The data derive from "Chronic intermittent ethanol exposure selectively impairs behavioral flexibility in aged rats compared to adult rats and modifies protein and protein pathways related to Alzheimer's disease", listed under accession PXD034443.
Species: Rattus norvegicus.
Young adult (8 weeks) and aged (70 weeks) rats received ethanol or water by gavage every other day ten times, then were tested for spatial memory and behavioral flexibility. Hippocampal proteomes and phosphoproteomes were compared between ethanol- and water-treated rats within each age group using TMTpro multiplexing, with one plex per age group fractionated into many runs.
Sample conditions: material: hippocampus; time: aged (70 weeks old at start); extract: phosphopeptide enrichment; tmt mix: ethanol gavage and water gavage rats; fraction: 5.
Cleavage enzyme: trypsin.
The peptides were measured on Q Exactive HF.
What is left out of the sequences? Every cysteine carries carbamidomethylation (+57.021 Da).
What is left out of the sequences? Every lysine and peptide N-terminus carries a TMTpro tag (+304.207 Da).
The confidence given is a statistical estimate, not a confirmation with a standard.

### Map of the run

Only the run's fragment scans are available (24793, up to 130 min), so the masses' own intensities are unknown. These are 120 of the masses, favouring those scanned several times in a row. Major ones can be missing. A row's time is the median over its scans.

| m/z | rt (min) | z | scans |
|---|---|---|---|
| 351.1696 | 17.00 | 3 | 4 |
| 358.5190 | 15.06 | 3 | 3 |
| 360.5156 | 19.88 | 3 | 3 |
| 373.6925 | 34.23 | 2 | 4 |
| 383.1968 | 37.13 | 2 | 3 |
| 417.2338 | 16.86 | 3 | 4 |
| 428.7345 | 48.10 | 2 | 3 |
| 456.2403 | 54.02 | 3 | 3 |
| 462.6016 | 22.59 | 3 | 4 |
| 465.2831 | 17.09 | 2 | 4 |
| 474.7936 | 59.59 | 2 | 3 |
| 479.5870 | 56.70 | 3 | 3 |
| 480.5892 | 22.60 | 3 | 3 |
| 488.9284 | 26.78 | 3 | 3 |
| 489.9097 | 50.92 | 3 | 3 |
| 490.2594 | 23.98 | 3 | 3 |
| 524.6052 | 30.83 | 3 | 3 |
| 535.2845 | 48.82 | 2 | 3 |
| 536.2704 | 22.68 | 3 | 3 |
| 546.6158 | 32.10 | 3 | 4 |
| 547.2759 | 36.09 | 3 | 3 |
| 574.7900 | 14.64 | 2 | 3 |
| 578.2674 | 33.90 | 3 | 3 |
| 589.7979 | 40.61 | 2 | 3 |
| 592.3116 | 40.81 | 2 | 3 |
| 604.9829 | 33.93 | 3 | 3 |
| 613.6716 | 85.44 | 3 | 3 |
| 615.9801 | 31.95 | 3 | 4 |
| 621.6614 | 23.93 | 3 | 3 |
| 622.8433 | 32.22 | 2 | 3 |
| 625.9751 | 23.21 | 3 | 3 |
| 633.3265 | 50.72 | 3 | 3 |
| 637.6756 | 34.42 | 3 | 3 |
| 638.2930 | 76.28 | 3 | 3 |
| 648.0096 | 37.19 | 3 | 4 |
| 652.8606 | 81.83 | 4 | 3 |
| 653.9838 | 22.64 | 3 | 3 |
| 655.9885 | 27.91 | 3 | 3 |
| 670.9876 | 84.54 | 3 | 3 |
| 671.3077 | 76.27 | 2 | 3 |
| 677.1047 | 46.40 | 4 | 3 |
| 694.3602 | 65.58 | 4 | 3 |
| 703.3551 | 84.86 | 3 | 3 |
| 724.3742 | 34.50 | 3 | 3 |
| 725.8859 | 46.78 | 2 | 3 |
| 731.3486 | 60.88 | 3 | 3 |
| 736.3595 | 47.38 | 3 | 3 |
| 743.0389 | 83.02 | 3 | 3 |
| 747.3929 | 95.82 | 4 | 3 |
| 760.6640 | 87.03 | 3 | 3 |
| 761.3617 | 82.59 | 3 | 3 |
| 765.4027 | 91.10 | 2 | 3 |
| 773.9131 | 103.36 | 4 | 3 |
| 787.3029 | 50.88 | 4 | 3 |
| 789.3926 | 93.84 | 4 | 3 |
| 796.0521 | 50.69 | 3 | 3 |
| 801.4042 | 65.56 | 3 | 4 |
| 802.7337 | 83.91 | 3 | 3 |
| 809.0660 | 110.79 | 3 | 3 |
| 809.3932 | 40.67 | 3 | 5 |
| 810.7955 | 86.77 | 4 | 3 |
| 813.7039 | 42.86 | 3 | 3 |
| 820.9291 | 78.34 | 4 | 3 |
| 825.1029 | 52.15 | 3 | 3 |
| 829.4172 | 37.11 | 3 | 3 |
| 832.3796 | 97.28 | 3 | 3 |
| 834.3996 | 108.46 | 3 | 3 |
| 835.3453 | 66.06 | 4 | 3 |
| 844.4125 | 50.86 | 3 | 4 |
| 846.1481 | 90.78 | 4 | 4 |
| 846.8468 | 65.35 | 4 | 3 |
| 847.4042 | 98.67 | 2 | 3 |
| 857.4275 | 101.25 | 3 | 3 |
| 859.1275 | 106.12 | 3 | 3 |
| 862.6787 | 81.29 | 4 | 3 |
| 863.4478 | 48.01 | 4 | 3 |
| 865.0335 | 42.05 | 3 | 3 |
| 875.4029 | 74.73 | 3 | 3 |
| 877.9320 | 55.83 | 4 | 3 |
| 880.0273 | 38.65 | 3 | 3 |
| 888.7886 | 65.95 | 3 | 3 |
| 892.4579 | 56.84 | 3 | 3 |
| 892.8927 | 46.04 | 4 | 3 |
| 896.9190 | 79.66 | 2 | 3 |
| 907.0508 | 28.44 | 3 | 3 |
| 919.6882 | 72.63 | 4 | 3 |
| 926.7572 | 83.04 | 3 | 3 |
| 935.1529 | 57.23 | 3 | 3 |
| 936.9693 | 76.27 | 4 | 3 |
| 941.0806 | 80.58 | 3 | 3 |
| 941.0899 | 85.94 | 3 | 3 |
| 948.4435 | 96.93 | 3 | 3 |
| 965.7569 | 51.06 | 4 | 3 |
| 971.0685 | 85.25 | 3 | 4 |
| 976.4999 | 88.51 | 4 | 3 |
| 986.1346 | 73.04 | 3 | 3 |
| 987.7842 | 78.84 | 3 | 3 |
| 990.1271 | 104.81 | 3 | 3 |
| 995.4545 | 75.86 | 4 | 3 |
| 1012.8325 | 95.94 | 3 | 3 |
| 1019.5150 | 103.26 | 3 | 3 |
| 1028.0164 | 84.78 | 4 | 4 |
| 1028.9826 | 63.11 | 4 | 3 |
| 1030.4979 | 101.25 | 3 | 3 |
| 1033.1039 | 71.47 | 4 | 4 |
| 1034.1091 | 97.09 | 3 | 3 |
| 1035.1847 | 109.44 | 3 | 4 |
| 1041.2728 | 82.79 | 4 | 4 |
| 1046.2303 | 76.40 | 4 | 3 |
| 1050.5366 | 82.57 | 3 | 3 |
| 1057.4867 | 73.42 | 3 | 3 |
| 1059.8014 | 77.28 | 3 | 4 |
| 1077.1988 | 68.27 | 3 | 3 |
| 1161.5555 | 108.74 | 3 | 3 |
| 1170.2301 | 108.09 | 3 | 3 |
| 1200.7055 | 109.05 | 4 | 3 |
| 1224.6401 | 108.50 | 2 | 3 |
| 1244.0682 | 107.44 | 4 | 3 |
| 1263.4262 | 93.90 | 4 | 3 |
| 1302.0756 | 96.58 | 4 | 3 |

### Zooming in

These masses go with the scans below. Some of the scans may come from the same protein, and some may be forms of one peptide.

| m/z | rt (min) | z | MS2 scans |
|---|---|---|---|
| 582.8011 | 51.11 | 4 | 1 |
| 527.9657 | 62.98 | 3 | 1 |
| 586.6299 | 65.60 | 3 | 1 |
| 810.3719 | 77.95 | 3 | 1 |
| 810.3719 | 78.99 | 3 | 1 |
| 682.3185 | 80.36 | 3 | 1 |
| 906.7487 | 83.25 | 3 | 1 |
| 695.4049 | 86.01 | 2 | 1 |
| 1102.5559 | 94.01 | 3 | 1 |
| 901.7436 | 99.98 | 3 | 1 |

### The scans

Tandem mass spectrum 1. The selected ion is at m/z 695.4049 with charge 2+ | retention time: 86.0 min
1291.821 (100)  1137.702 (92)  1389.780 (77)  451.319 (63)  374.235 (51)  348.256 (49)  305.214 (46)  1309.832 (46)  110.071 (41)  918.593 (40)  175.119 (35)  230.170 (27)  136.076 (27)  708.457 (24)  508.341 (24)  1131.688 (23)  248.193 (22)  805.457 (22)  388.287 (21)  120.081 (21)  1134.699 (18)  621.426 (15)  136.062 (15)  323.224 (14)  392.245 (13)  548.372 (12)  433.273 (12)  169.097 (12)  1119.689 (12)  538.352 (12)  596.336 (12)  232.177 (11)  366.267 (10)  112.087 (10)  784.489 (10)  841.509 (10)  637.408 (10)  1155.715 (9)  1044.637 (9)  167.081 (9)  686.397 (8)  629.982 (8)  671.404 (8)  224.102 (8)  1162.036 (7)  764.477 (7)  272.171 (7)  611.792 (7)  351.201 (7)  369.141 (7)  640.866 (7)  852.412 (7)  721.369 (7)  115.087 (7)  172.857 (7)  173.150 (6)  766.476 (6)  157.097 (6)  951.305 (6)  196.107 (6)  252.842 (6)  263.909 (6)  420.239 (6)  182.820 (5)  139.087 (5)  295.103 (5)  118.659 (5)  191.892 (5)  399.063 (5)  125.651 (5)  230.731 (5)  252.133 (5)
Best candidate: S[Phospho]PLSLGK, 99%
Source protein: Voltage-dependent R-type calcium channel subunit alpha-1E (Cacna1e, Q07652)
Annotated peaks:
- tag ion, 305.214
- y1, 451.319
- y2, 508.341
- y3, 621.426
- b4-H3PO4, 671.404
- parent-H2O++, 686.397
- y4, 708.457
- b5-H3PO4, 784.489
- b6-H3PO4, 841.509
- y6, 918.593

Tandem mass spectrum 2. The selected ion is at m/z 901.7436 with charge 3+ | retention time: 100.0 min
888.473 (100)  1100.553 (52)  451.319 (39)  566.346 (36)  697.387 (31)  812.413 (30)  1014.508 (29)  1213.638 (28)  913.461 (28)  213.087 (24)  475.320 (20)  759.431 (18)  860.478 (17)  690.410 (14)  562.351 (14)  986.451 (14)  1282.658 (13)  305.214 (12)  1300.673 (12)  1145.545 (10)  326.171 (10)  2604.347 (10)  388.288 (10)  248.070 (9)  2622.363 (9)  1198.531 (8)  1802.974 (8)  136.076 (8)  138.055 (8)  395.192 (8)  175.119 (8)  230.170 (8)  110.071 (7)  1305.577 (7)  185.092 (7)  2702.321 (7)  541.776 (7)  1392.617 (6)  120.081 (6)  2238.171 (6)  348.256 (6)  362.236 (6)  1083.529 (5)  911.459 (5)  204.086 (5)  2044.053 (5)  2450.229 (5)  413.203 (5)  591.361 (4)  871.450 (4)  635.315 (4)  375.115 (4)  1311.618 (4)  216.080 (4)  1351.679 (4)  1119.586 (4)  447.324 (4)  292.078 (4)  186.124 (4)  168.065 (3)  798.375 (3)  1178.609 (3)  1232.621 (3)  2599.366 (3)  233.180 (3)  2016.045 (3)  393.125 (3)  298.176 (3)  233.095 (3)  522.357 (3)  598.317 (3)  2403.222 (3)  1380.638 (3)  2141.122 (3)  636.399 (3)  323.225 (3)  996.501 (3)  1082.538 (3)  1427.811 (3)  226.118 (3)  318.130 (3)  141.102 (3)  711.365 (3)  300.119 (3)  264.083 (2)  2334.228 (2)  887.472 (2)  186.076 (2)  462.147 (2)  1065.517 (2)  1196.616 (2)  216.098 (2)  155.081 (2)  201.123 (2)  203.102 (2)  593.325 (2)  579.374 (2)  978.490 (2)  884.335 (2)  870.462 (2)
Best candidate: GISQS[Phospho]EPDLSCMTTN[Deamidated]MDK, 90%
Source protein: Voltage-dependent R-type calcium channel subunit alpha-1E (Cacna1e, Q07652)
Annotated peaks:
- PD-CO internal, 185.092
- IS internal, 201.123
- TT internal, 203.102
- PD internal, 213.087
- SQ internal, 216.098
- MT internal, 233.095
- SC internal, 248.070
- CM-CO internal, 264.083
- CM internal, 292.078
- TTN[Deamidated]-H2O internal, 300.119
- tag ion, 305.214
- TTN[Deamidated] internal, 318.130
- PDL internal, 326.171
- b1, 362.236
- CMT-H2O internal, 375.115
- CMT internal, 393.125
- PDLS internal, 413.203
- a2, 447.324
- y1, 451.319
- b2, 475.320
- b3, 562.351
- y2, 566.346
- b4, 690.410
- y3, 697.387
- b5-H3PO4, 759.431
- y4, 812.413
- b6-H3PO4, 888.473
- y5, 913.461
- b6, 986.451
- y6-H2O, 996.501
- y6, 1014.508
- b8-H3PO4, 1100.553
- y7, 1145.545
- b8, 1198.531
- b9-H3PO4, 1213.638
- b10-H3PO4, 1300.673
- y8, 1305.577
- b9, 1311.618
- b10-H2O, 1380.638
- y9, 1392.617

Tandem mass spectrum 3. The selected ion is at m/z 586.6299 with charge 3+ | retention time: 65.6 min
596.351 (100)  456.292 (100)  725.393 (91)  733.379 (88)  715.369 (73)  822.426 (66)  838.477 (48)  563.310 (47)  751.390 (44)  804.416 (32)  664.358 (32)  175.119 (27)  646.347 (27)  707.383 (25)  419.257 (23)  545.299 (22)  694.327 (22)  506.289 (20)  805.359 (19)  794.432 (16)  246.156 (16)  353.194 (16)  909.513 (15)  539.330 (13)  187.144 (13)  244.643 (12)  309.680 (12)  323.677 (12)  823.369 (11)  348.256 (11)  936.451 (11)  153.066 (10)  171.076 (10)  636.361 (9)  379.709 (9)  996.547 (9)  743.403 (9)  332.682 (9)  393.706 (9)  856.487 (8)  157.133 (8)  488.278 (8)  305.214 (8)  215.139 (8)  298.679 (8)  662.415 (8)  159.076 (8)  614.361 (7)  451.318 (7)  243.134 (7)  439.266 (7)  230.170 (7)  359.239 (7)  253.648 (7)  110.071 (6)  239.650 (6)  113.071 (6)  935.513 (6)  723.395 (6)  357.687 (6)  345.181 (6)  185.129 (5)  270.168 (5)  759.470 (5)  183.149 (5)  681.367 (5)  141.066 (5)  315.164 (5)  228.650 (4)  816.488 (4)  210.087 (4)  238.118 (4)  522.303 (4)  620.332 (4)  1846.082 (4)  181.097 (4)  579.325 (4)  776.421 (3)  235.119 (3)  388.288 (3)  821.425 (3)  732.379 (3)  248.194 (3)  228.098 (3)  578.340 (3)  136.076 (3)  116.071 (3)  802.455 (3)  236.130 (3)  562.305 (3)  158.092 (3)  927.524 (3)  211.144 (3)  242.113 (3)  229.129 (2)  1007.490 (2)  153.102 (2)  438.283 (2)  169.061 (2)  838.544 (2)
Best candidate: NSGTSALEGT[Phospho]PLAR, 99%
Source protein: a variant or close relative of Voltage-dependent R-type calcium channel subunit alpha-1E (Cacna1e, Q07652)
Annotated peaks:
- GT-H2O internal, 141.066
- AL-CO internal, 157.133
- y1-NH3, 158.092
- GT internal, 159.076
- y1, 175.119
- PL-CO internal, 183.149
- AL internal, 185.129
- PL internal, 211.144
- LE-CO internal, 215.139
- y4++, 228.650
- y2-NH3, 229.129
- LE internal, 243.134
- y2, 246.156
- y5-H3PO4++, 270.168
- y6-H3PO4++, 298.679
- tag ion, 305.214
- y3, 359.239
- b1, 419.257
- y4-H2O, 438.283
- y4-NH3, 439.266
- y4, 456.292
- b2-H2O, 488.278
- b2, 506.289
- y5-H3PO4, 539.330
- b3-H2O, 545.299
- b3, 563.310
- y6-H3PO4, 596.351
- a4, 636.361
- b4-H2O, 646.347
- b4, 664.358
- y6, 694.327
- a5, 723.395
- y7-H3PO4, 725.393
- b5-H2O, 733.379
- b5, 751.390
- a6, 794.432
- b6-H2O, 804.416
- y7-H2O, 805.359
- b6, 822.426
- y7, 823.369
- y8-H3PO4, 838.477
- y9-H3PO4, 909.513
- b7, 935.513
- y8, 936.451
- y10-H3PO4, 996.547
- y9, 1007.490

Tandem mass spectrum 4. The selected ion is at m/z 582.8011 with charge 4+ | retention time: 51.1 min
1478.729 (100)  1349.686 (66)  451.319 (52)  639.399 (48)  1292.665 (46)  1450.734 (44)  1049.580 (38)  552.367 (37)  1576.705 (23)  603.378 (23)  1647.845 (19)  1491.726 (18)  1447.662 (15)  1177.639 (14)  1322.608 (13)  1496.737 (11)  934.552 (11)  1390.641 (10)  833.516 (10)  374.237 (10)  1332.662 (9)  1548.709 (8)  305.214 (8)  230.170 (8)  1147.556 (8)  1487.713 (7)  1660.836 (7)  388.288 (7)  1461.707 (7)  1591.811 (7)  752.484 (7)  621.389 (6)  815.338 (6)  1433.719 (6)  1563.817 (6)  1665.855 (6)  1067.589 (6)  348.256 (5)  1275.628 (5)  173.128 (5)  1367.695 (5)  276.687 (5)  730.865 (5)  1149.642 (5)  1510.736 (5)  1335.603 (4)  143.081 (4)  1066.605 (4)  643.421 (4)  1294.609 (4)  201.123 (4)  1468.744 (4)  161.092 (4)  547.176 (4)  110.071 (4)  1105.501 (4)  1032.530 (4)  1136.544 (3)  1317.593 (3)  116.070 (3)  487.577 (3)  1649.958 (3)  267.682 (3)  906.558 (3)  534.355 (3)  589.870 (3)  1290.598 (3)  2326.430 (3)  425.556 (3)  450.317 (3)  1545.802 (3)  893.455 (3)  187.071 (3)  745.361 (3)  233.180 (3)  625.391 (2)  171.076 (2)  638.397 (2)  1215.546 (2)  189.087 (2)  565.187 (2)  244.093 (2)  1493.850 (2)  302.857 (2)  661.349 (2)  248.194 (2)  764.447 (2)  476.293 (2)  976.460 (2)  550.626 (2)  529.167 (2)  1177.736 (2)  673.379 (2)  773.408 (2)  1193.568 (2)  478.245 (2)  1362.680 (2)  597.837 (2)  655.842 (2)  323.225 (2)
Best candidate: S[Phospho]IRGPHDQDGELSTK, 99%
Source protein: P-type phospholipid transporter (Abcb1a, A0A9K3Y745)
Annotated peaks:
- Imm-H, 110.071
- ST-CO internal, 161.092
- ST-H2O internal, 171.076
- LS-CO internal, 173.128
- GE internal, 187.071
- ST internal, 189.087
- LS internal, 201.123
- DQ internal, 244.093
- y2-H2O++, 267.682
- y2++, 276.687
- tag ion, 305.214
- y1, 451.319
- y2-H2O, 534.355
- y2, 552.367
- y3-H2O, 621.389
- y3, 639.399
- b3-H3PO4, 643.421
- y4, 752.484
- b6-H3PO4, 934.552
- b6, 1032.530
- b7-H3PO4, 1049.580
- b7, 1147.556
- b8-H3PO4, 1177.639
- b9-H3PO4, 1292.665
- b10-H3PO4, 1349.686
- b9, 1390.641
- y10, 1433.719
- b10, 1447.662
- b11-H3PO4, 1478.729
- a11, 1548.709
- b11, 1576.705
- b12-H3PO4, 1591.811

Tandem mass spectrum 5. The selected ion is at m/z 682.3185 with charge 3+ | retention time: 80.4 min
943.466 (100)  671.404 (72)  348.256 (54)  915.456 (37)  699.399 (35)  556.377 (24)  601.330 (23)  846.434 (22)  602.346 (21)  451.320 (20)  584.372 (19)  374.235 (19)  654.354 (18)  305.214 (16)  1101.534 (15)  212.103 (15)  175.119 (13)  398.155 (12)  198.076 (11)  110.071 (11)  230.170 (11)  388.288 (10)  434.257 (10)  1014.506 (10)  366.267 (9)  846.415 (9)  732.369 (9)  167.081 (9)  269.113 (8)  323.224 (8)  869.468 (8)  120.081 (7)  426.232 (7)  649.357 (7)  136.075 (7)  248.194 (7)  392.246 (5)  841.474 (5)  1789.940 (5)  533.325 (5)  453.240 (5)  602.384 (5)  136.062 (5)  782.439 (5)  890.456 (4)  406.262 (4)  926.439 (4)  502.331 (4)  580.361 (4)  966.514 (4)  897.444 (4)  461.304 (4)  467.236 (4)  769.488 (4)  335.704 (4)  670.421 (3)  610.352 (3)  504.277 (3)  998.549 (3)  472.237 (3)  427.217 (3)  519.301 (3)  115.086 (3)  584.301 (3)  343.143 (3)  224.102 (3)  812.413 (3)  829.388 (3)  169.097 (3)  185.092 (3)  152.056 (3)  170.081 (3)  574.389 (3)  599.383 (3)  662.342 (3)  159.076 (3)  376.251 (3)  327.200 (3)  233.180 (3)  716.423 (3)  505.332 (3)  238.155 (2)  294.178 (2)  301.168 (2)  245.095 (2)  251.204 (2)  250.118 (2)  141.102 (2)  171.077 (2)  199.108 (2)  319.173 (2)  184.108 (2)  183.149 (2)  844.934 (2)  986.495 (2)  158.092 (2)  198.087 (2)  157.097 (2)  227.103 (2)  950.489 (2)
Best candidate: EVS[Phospho]PM[Oxidation]SAPNMPSIER, 99%
Source protein: Voltage-dependent R-type calcium channel subunit alpha-1E (Cacna1e, Q07652)
Annotated peaks:
- y1-NH3, 158.092
- y1, 175.119
- y5++, 301.168
- tag ion, 305.214
- PNM internal, 343.143
- a1, 406.262
- PSIE internal, 427.217
- b1, 434.257
- y8++, 472.237
- y4, 504.277
- a2, 505.332
- b2, 533.325
- y5-NH3, 584.301
- y5, 601.330
- b3-H3PO4, 602.346
- b4-H3PO4, 699.399
- y6, 732.369
- y7-NH3, 829.388
- y7, 846.415
- b5-H3PO4, 846.434
- y8-NH3, 926.439
- y8, 943.466
- y9, 1014.506
- y10, 1101.534

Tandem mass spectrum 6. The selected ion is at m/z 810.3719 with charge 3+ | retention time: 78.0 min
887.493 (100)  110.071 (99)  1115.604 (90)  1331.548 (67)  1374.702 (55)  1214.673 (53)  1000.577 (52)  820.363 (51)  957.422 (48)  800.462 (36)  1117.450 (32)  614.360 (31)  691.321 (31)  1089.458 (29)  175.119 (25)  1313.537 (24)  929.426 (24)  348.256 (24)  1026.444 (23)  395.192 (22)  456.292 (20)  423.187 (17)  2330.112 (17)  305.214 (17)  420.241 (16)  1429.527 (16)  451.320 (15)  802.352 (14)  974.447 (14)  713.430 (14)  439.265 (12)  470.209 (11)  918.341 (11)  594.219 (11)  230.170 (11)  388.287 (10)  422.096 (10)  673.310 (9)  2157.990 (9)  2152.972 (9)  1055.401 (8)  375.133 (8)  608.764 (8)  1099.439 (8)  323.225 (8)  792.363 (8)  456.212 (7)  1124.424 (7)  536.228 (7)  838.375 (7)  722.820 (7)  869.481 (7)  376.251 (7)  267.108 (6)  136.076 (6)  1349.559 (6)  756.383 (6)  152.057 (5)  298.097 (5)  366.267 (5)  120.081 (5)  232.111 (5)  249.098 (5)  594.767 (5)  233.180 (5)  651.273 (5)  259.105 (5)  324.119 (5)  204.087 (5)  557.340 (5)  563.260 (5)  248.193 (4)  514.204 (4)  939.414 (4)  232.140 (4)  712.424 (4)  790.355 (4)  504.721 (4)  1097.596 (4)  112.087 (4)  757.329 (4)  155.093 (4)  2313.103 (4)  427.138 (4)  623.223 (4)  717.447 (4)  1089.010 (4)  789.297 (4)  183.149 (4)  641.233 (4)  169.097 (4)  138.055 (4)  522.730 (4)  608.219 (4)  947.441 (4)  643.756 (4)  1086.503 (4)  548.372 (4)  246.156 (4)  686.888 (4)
Best candidate: DS[Phospho]SDEHCVDISSVGTPLAR, 55% / DSS[Phospho]DEHCVDISSVGTPLAR, 45%
The peaks do not settle the modification site.
Source protein: Voltage-dependent R-type calcium channel subunit alpha-1E (Cacna1e, Q07652)
Annotated peaks, taking the likeliest candidate:
- Imm-H, 110.071
- Imm-R-NH3, 112.087
- y1, 175.119
- y2, 246.156
- EH-H2O internal, 249.098
- EH internal, 267.108
- HC internal, 298.097
- tag ion, 305.214
- CVD internal, 375.133
- b1, 420.241
- EHC internal, 427.138
- y4-NH3, 439.265
- y4, 456.292
- y5, 557.340
- b7++, 608.219
- b8-H3PO4++, 608.764
- y6, 614.360
- b4-H3PO4, 691.321
- y7, 713.430
- b10-H3PO4++, 722.820
- y14++, 756.383
- b4, 789.297
- y8, 800.462
- b5-H3PO4, 820.363
- y9-H2O, 869.481
- y9, 887.493
- b5, 918.341
- b6-H3PO4, 957.422
- y10, 1000.577
- b6, 1055.401
- y11-H2O, 1097.596
- y11, 1115.604
- b7-H3PO4, 1117.450
- y12, 1214.673
- b9-H3PO4, 1331.548
- y13, 1374.702
- b9, 1429.527

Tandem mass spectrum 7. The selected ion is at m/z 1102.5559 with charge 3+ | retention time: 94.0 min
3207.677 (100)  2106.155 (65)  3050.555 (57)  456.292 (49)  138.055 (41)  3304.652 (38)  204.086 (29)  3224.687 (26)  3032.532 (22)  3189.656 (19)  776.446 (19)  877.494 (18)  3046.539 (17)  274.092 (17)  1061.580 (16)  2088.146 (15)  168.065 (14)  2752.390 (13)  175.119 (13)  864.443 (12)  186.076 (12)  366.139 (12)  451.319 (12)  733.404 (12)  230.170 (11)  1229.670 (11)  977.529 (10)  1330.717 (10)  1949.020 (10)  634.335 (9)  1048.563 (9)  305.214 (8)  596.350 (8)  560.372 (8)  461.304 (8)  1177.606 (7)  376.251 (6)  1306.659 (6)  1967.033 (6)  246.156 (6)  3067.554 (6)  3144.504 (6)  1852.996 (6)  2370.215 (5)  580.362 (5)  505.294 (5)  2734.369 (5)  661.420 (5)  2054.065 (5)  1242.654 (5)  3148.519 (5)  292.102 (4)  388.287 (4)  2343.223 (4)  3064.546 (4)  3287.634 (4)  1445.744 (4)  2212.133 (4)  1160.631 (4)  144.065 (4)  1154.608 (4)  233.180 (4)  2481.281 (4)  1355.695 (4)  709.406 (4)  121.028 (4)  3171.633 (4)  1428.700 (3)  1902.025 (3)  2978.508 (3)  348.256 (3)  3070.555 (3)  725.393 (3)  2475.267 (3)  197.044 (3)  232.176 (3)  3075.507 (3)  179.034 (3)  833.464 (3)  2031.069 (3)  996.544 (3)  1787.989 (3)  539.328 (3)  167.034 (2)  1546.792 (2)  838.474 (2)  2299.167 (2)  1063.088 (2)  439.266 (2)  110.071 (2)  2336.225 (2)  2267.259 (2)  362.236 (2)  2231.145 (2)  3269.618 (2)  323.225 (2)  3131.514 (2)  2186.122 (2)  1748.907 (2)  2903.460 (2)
Relative to scan 3, this peptide measures about 1547.78 Da heavier. Recurring here: that scan's y1, y2 and y4. Moved by the same mass: scan 3's b1 to 1967.033 (b12 here), b2 to 2054.065 (b13 here), b4 to 2212.133 (b15 here), b5 to 2299.167 (b16 here), b6 to 2370.215 (b17 here).
Best candidate: AEEVMLAEENKNSGTSALEGT[Phospho]PLAR, 99%
Source protein: a variant or close relative of Voltage-dependent R-type calcium channel subunit alpha-1E (Cacna1e, Q07652)
Annotated peaks:
- y1, 175.119
- y2, 246.156
- tag ion, 305.214
- a1, 348.256
- b1, 376.251
- y4-NH3, 439.266
- y4, 456.292
- b2, 505.294
- y5-H3PO4, 539.328
- y6-H3PO4, 596.350
- b3, 634.335
- y7-H3PO4, 725.393
- b4, 733.404
- y8-H3PO4, 838.474
- b5, 864.443
- b6, 977.529
- y10-H3PO4, 996.544
- b7, 1048.563
- y12-H3PO4, 1154.608
- b8, 1177.606
- b9, 1306.659
- y14-H3PO4, 1355.695
- y15-H3PO4, 1787.989
- b11, 1852.996
- y16-H3PO4, 1902.025
- b12-H2O, 1949.020
- b12, 1967.033
- y17-H3PO4, 2031.069
- b13, 2054.065
- b15, 2212.133
- y19-H3PO4, 2231.145
- b16, 2299.167
- b17, 2370.215
- y21-H3PO4, 2475.267
- b21-H3PO4, 2752.390

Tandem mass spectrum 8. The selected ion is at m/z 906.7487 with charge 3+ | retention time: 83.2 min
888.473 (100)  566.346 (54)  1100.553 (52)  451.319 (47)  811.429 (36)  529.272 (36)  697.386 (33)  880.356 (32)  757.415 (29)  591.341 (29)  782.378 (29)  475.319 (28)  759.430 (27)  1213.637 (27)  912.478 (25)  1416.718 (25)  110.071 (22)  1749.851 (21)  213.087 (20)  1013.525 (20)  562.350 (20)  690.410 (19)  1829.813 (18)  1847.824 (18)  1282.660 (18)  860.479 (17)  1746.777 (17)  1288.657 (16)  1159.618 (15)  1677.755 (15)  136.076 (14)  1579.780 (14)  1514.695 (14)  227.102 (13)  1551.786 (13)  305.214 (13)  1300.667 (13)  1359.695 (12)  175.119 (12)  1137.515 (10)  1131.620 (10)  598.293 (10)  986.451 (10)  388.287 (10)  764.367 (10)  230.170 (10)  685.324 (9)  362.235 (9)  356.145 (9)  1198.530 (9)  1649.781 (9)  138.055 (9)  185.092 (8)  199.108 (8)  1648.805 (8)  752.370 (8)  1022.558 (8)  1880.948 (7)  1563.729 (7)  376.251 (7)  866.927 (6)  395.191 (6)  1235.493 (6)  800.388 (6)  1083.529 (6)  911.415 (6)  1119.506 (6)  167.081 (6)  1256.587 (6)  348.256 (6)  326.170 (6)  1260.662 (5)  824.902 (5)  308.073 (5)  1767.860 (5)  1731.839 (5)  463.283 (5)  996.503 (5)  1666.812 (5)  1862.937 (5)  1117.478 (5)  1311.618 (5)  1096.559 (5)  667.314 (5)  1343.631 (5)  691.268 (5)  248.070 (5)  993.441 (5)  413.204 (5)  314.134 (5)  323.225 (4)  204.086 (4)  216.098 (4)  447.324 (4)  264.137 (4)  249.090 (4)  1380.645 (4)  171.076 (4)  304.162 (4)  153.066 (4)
Relative to scan 2, this peptide measures about 15.02 Da heavier. The peaks in common include scan 2's b3, b4, b6, b8, b9, y1, y2 and y3.
Best candidate: GISQS[Phospho]EPDLSCM[Oxidation]TTNMDK, 99%
Source protein: Voltage-dependent R-type calcium channel subunit alpha-1E (Cacna1e, Q07652)
Annotated peaks:
- tag ion, 305.214
- PDL internal, 326.170
- b1, 362.235
- PDLS internal, 413.204
- a2, 447.324
- y1, 451.319
- b2, 475.319
- b3, 562.350
- y2, 566.346
- b4, 690.410
- y3, 697.386
- b5-H3PO4, 759.430
- y4, 811.429
- b6-H3PO4, 888.473
- y5, 912.478
- b6, 986.451
- y6-NH3, 996.503
- y6, 1013.525
- y7-CH4SO, 1096.559
- b8-H3PO4, 1100.553
- b8, 1198.530
- b9-H3PO4, 1213.637
- y8-CH4SO, 1256.587
- b10-H3PO4, 1300.667
- b9, 1311.618
- y9-CH4SO, 1343.631
- b10-H2O, 1380.645

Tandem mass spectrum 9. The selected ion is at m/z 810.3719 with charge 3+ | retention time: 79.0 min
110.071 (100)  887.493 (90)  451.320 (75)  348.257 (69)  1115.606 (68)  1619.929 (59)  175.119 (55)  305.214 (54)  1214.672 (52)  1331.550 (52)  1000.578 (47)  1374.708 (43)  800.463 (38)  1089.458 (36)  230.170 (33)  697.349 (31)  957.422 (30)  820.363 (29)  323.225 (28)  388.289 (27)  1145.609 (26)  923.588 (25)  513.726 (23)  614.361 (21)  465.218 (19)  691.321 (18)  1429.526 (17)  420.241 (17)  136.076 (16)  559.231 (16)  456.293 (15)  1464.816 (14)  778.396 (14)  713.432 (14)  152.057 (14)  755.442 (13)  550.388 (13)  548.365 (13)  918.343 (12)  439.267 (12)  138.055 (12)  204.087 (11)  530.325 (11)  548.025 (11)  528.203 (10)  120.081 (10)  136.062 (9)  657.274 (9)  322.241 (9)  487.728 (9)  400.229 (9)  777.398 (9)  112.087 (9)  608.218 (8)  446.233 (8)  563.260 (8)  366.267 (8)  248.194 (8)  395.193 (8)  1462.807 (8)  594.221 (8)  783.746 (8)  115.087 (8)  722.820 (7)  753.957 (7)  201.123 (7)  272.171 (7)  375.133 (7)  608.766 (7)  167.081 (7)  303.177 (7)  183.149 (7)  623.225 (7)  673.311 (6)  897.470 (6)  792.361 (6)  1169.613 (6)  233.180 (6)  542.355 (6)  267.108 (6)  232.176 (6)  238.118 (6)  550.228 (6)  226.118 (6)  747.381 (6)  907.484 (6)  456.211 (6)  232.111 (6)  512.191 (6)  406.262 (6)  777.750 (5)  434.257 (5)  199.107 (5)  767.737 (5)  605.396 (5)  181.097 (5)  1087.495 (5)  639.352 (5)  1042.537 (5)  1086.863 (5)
Best candidate: DS[Phospho]SDEHCVDISSVGTPLAR, 50% / DSS[Phospho]DEHCVDISSVGTPLAR, 45%
The peaks do not settle the modification site.
Source protein: Voltage-dependent R-type calcium channel subunit alpha-1E (Cacna1e, Q07652)
Annotated peaks, taking the likeliest candidate:
- Imm-H, 110.071
- Imm-R-NH3, 112.087
- y1, 175.119
- TP-H2O internal, 181.097
- TP internal, 199.107
- IS internal, 201.123
- EH internal, 267.108
- tag ion, 305.214
- CVD internal, 375.133
- b1, 420.241
- y4-NH3, 439.267
- y4, 456.293
- HCVD internal, 512.191
- b6++, 528.203
- b7-H3PO4++, 559.231
- b7++, 608.218
- b8-H3PO4++, 608.766
- y6, 614.361
- b4-H3PO4, 691.321
- y7, 713.432
- b10-H3PO4++, 722.820
- y14-H2O++, 747.381
- y8, 800.463
- b5-H3PO4, 820.363
- y9, 887.493
- b5, 918.343
- b6-H3PO4, 957.422
- y10, 1000.578
- y11, 1115.606
- y12, 1214.672
- b9-H3PO4, 1331.550
- y13, 1374.708
- b9, 1429.526

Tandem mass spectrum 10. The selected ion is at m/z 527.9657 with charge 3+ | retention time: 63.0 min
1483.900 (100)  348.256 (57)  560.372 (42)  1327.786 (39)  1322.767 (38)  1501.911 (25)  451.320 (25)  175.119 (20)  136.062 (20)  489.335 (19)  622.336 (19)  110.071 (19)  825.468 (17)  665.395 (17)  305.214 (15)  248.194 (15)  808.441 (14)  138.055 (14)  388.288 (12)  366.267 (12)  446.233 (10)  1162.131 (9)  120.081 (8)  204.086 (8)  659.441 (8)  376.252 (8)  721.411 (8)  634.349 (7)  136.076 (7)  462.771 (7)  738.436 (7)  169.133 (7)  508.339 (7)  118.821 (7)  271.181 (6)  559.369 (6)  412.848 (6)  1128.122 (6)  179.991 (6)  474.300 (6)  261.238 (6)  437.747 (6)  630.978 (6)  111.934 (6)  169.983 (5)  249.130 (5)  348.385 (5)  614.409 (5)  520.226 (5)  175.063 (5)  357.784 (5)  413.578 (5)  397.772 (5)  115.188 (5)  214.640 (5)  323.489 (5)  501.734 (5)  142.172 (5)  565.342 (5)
Best candidate: ALAVSGGT[Phospho]LPRR, 55% / ALAVS[Phospho]GGTLPRR, 30%
The peaks do not settle the modification site.
Source protein: General receptor for phosphoinositides 1-associated scaffold protein (Tamalin, Q8R4T5)
Annotated peaks, taking the likeliest candidate:
- y1, 175.119
- y3++, 214.640
- y4++, 271.181
- tag ion, 305.214
- a1, 348.256
- b1, 376.252
- y9-H3PO4++, 462.771
- b2, 489.335
- b3, 560.372
- b4, 659.441
- y7-H3PO4, 738.436
- y8-H3PO4, 825.468

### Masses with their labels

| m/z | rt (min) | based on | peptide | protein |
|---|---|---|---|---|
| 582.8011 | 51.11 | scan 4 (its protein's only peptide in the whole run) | S[Phospho]IRGPHDQDGELSTK | Abcb1a (rests on one peptide) |
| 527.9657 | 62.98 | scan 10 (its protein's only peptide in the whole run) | ALAVSGGT[Phospho]LPRR (site uncertain) | Tamalin (rests on one peptide) |
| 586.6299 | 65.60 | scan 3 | NSGTSALEGT[Phospho]PLAR | a variant or close relative of Cacna1e |
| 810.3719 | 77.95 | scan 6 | DS[Phospho]SDEHCVDISSVGTPLAR (site uncertain) | Cacna1e |
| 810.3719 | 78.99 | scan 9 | DS[Phospho]SDEHCVDISSVGTPLAR (site uncertain) | Cacna1e |
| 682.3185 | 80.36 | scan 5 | EVS[Phospho]PM[Oxidation]SAPNMPSIER | Cacna1e |
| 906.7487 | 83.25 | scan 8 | GISQS[Phospho]EPDLSCM[Oxidation]TTNMDK | Cacna1e |
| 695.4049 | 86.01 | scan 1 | S[Phospho]PLSLGK | Cacna1e |
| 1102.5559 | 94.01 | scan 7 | AEEVMLAEENKNSGTSALEGT[Phospho]PLAR | a variant or close relative of Cacna1e |
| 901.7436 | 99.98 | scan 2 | GISQS[Phospho]EPDLSCMTTN[Deamidated]MDK | Cacna1e |

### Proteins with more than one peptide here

- Scans 1, 2, 3, 5, 6, 7, 8 and 9: 6 peptides of Voltage-dependent R-type calcium channel subunit alpha-1E (Cacna1e, Q07652) or of its close relatives.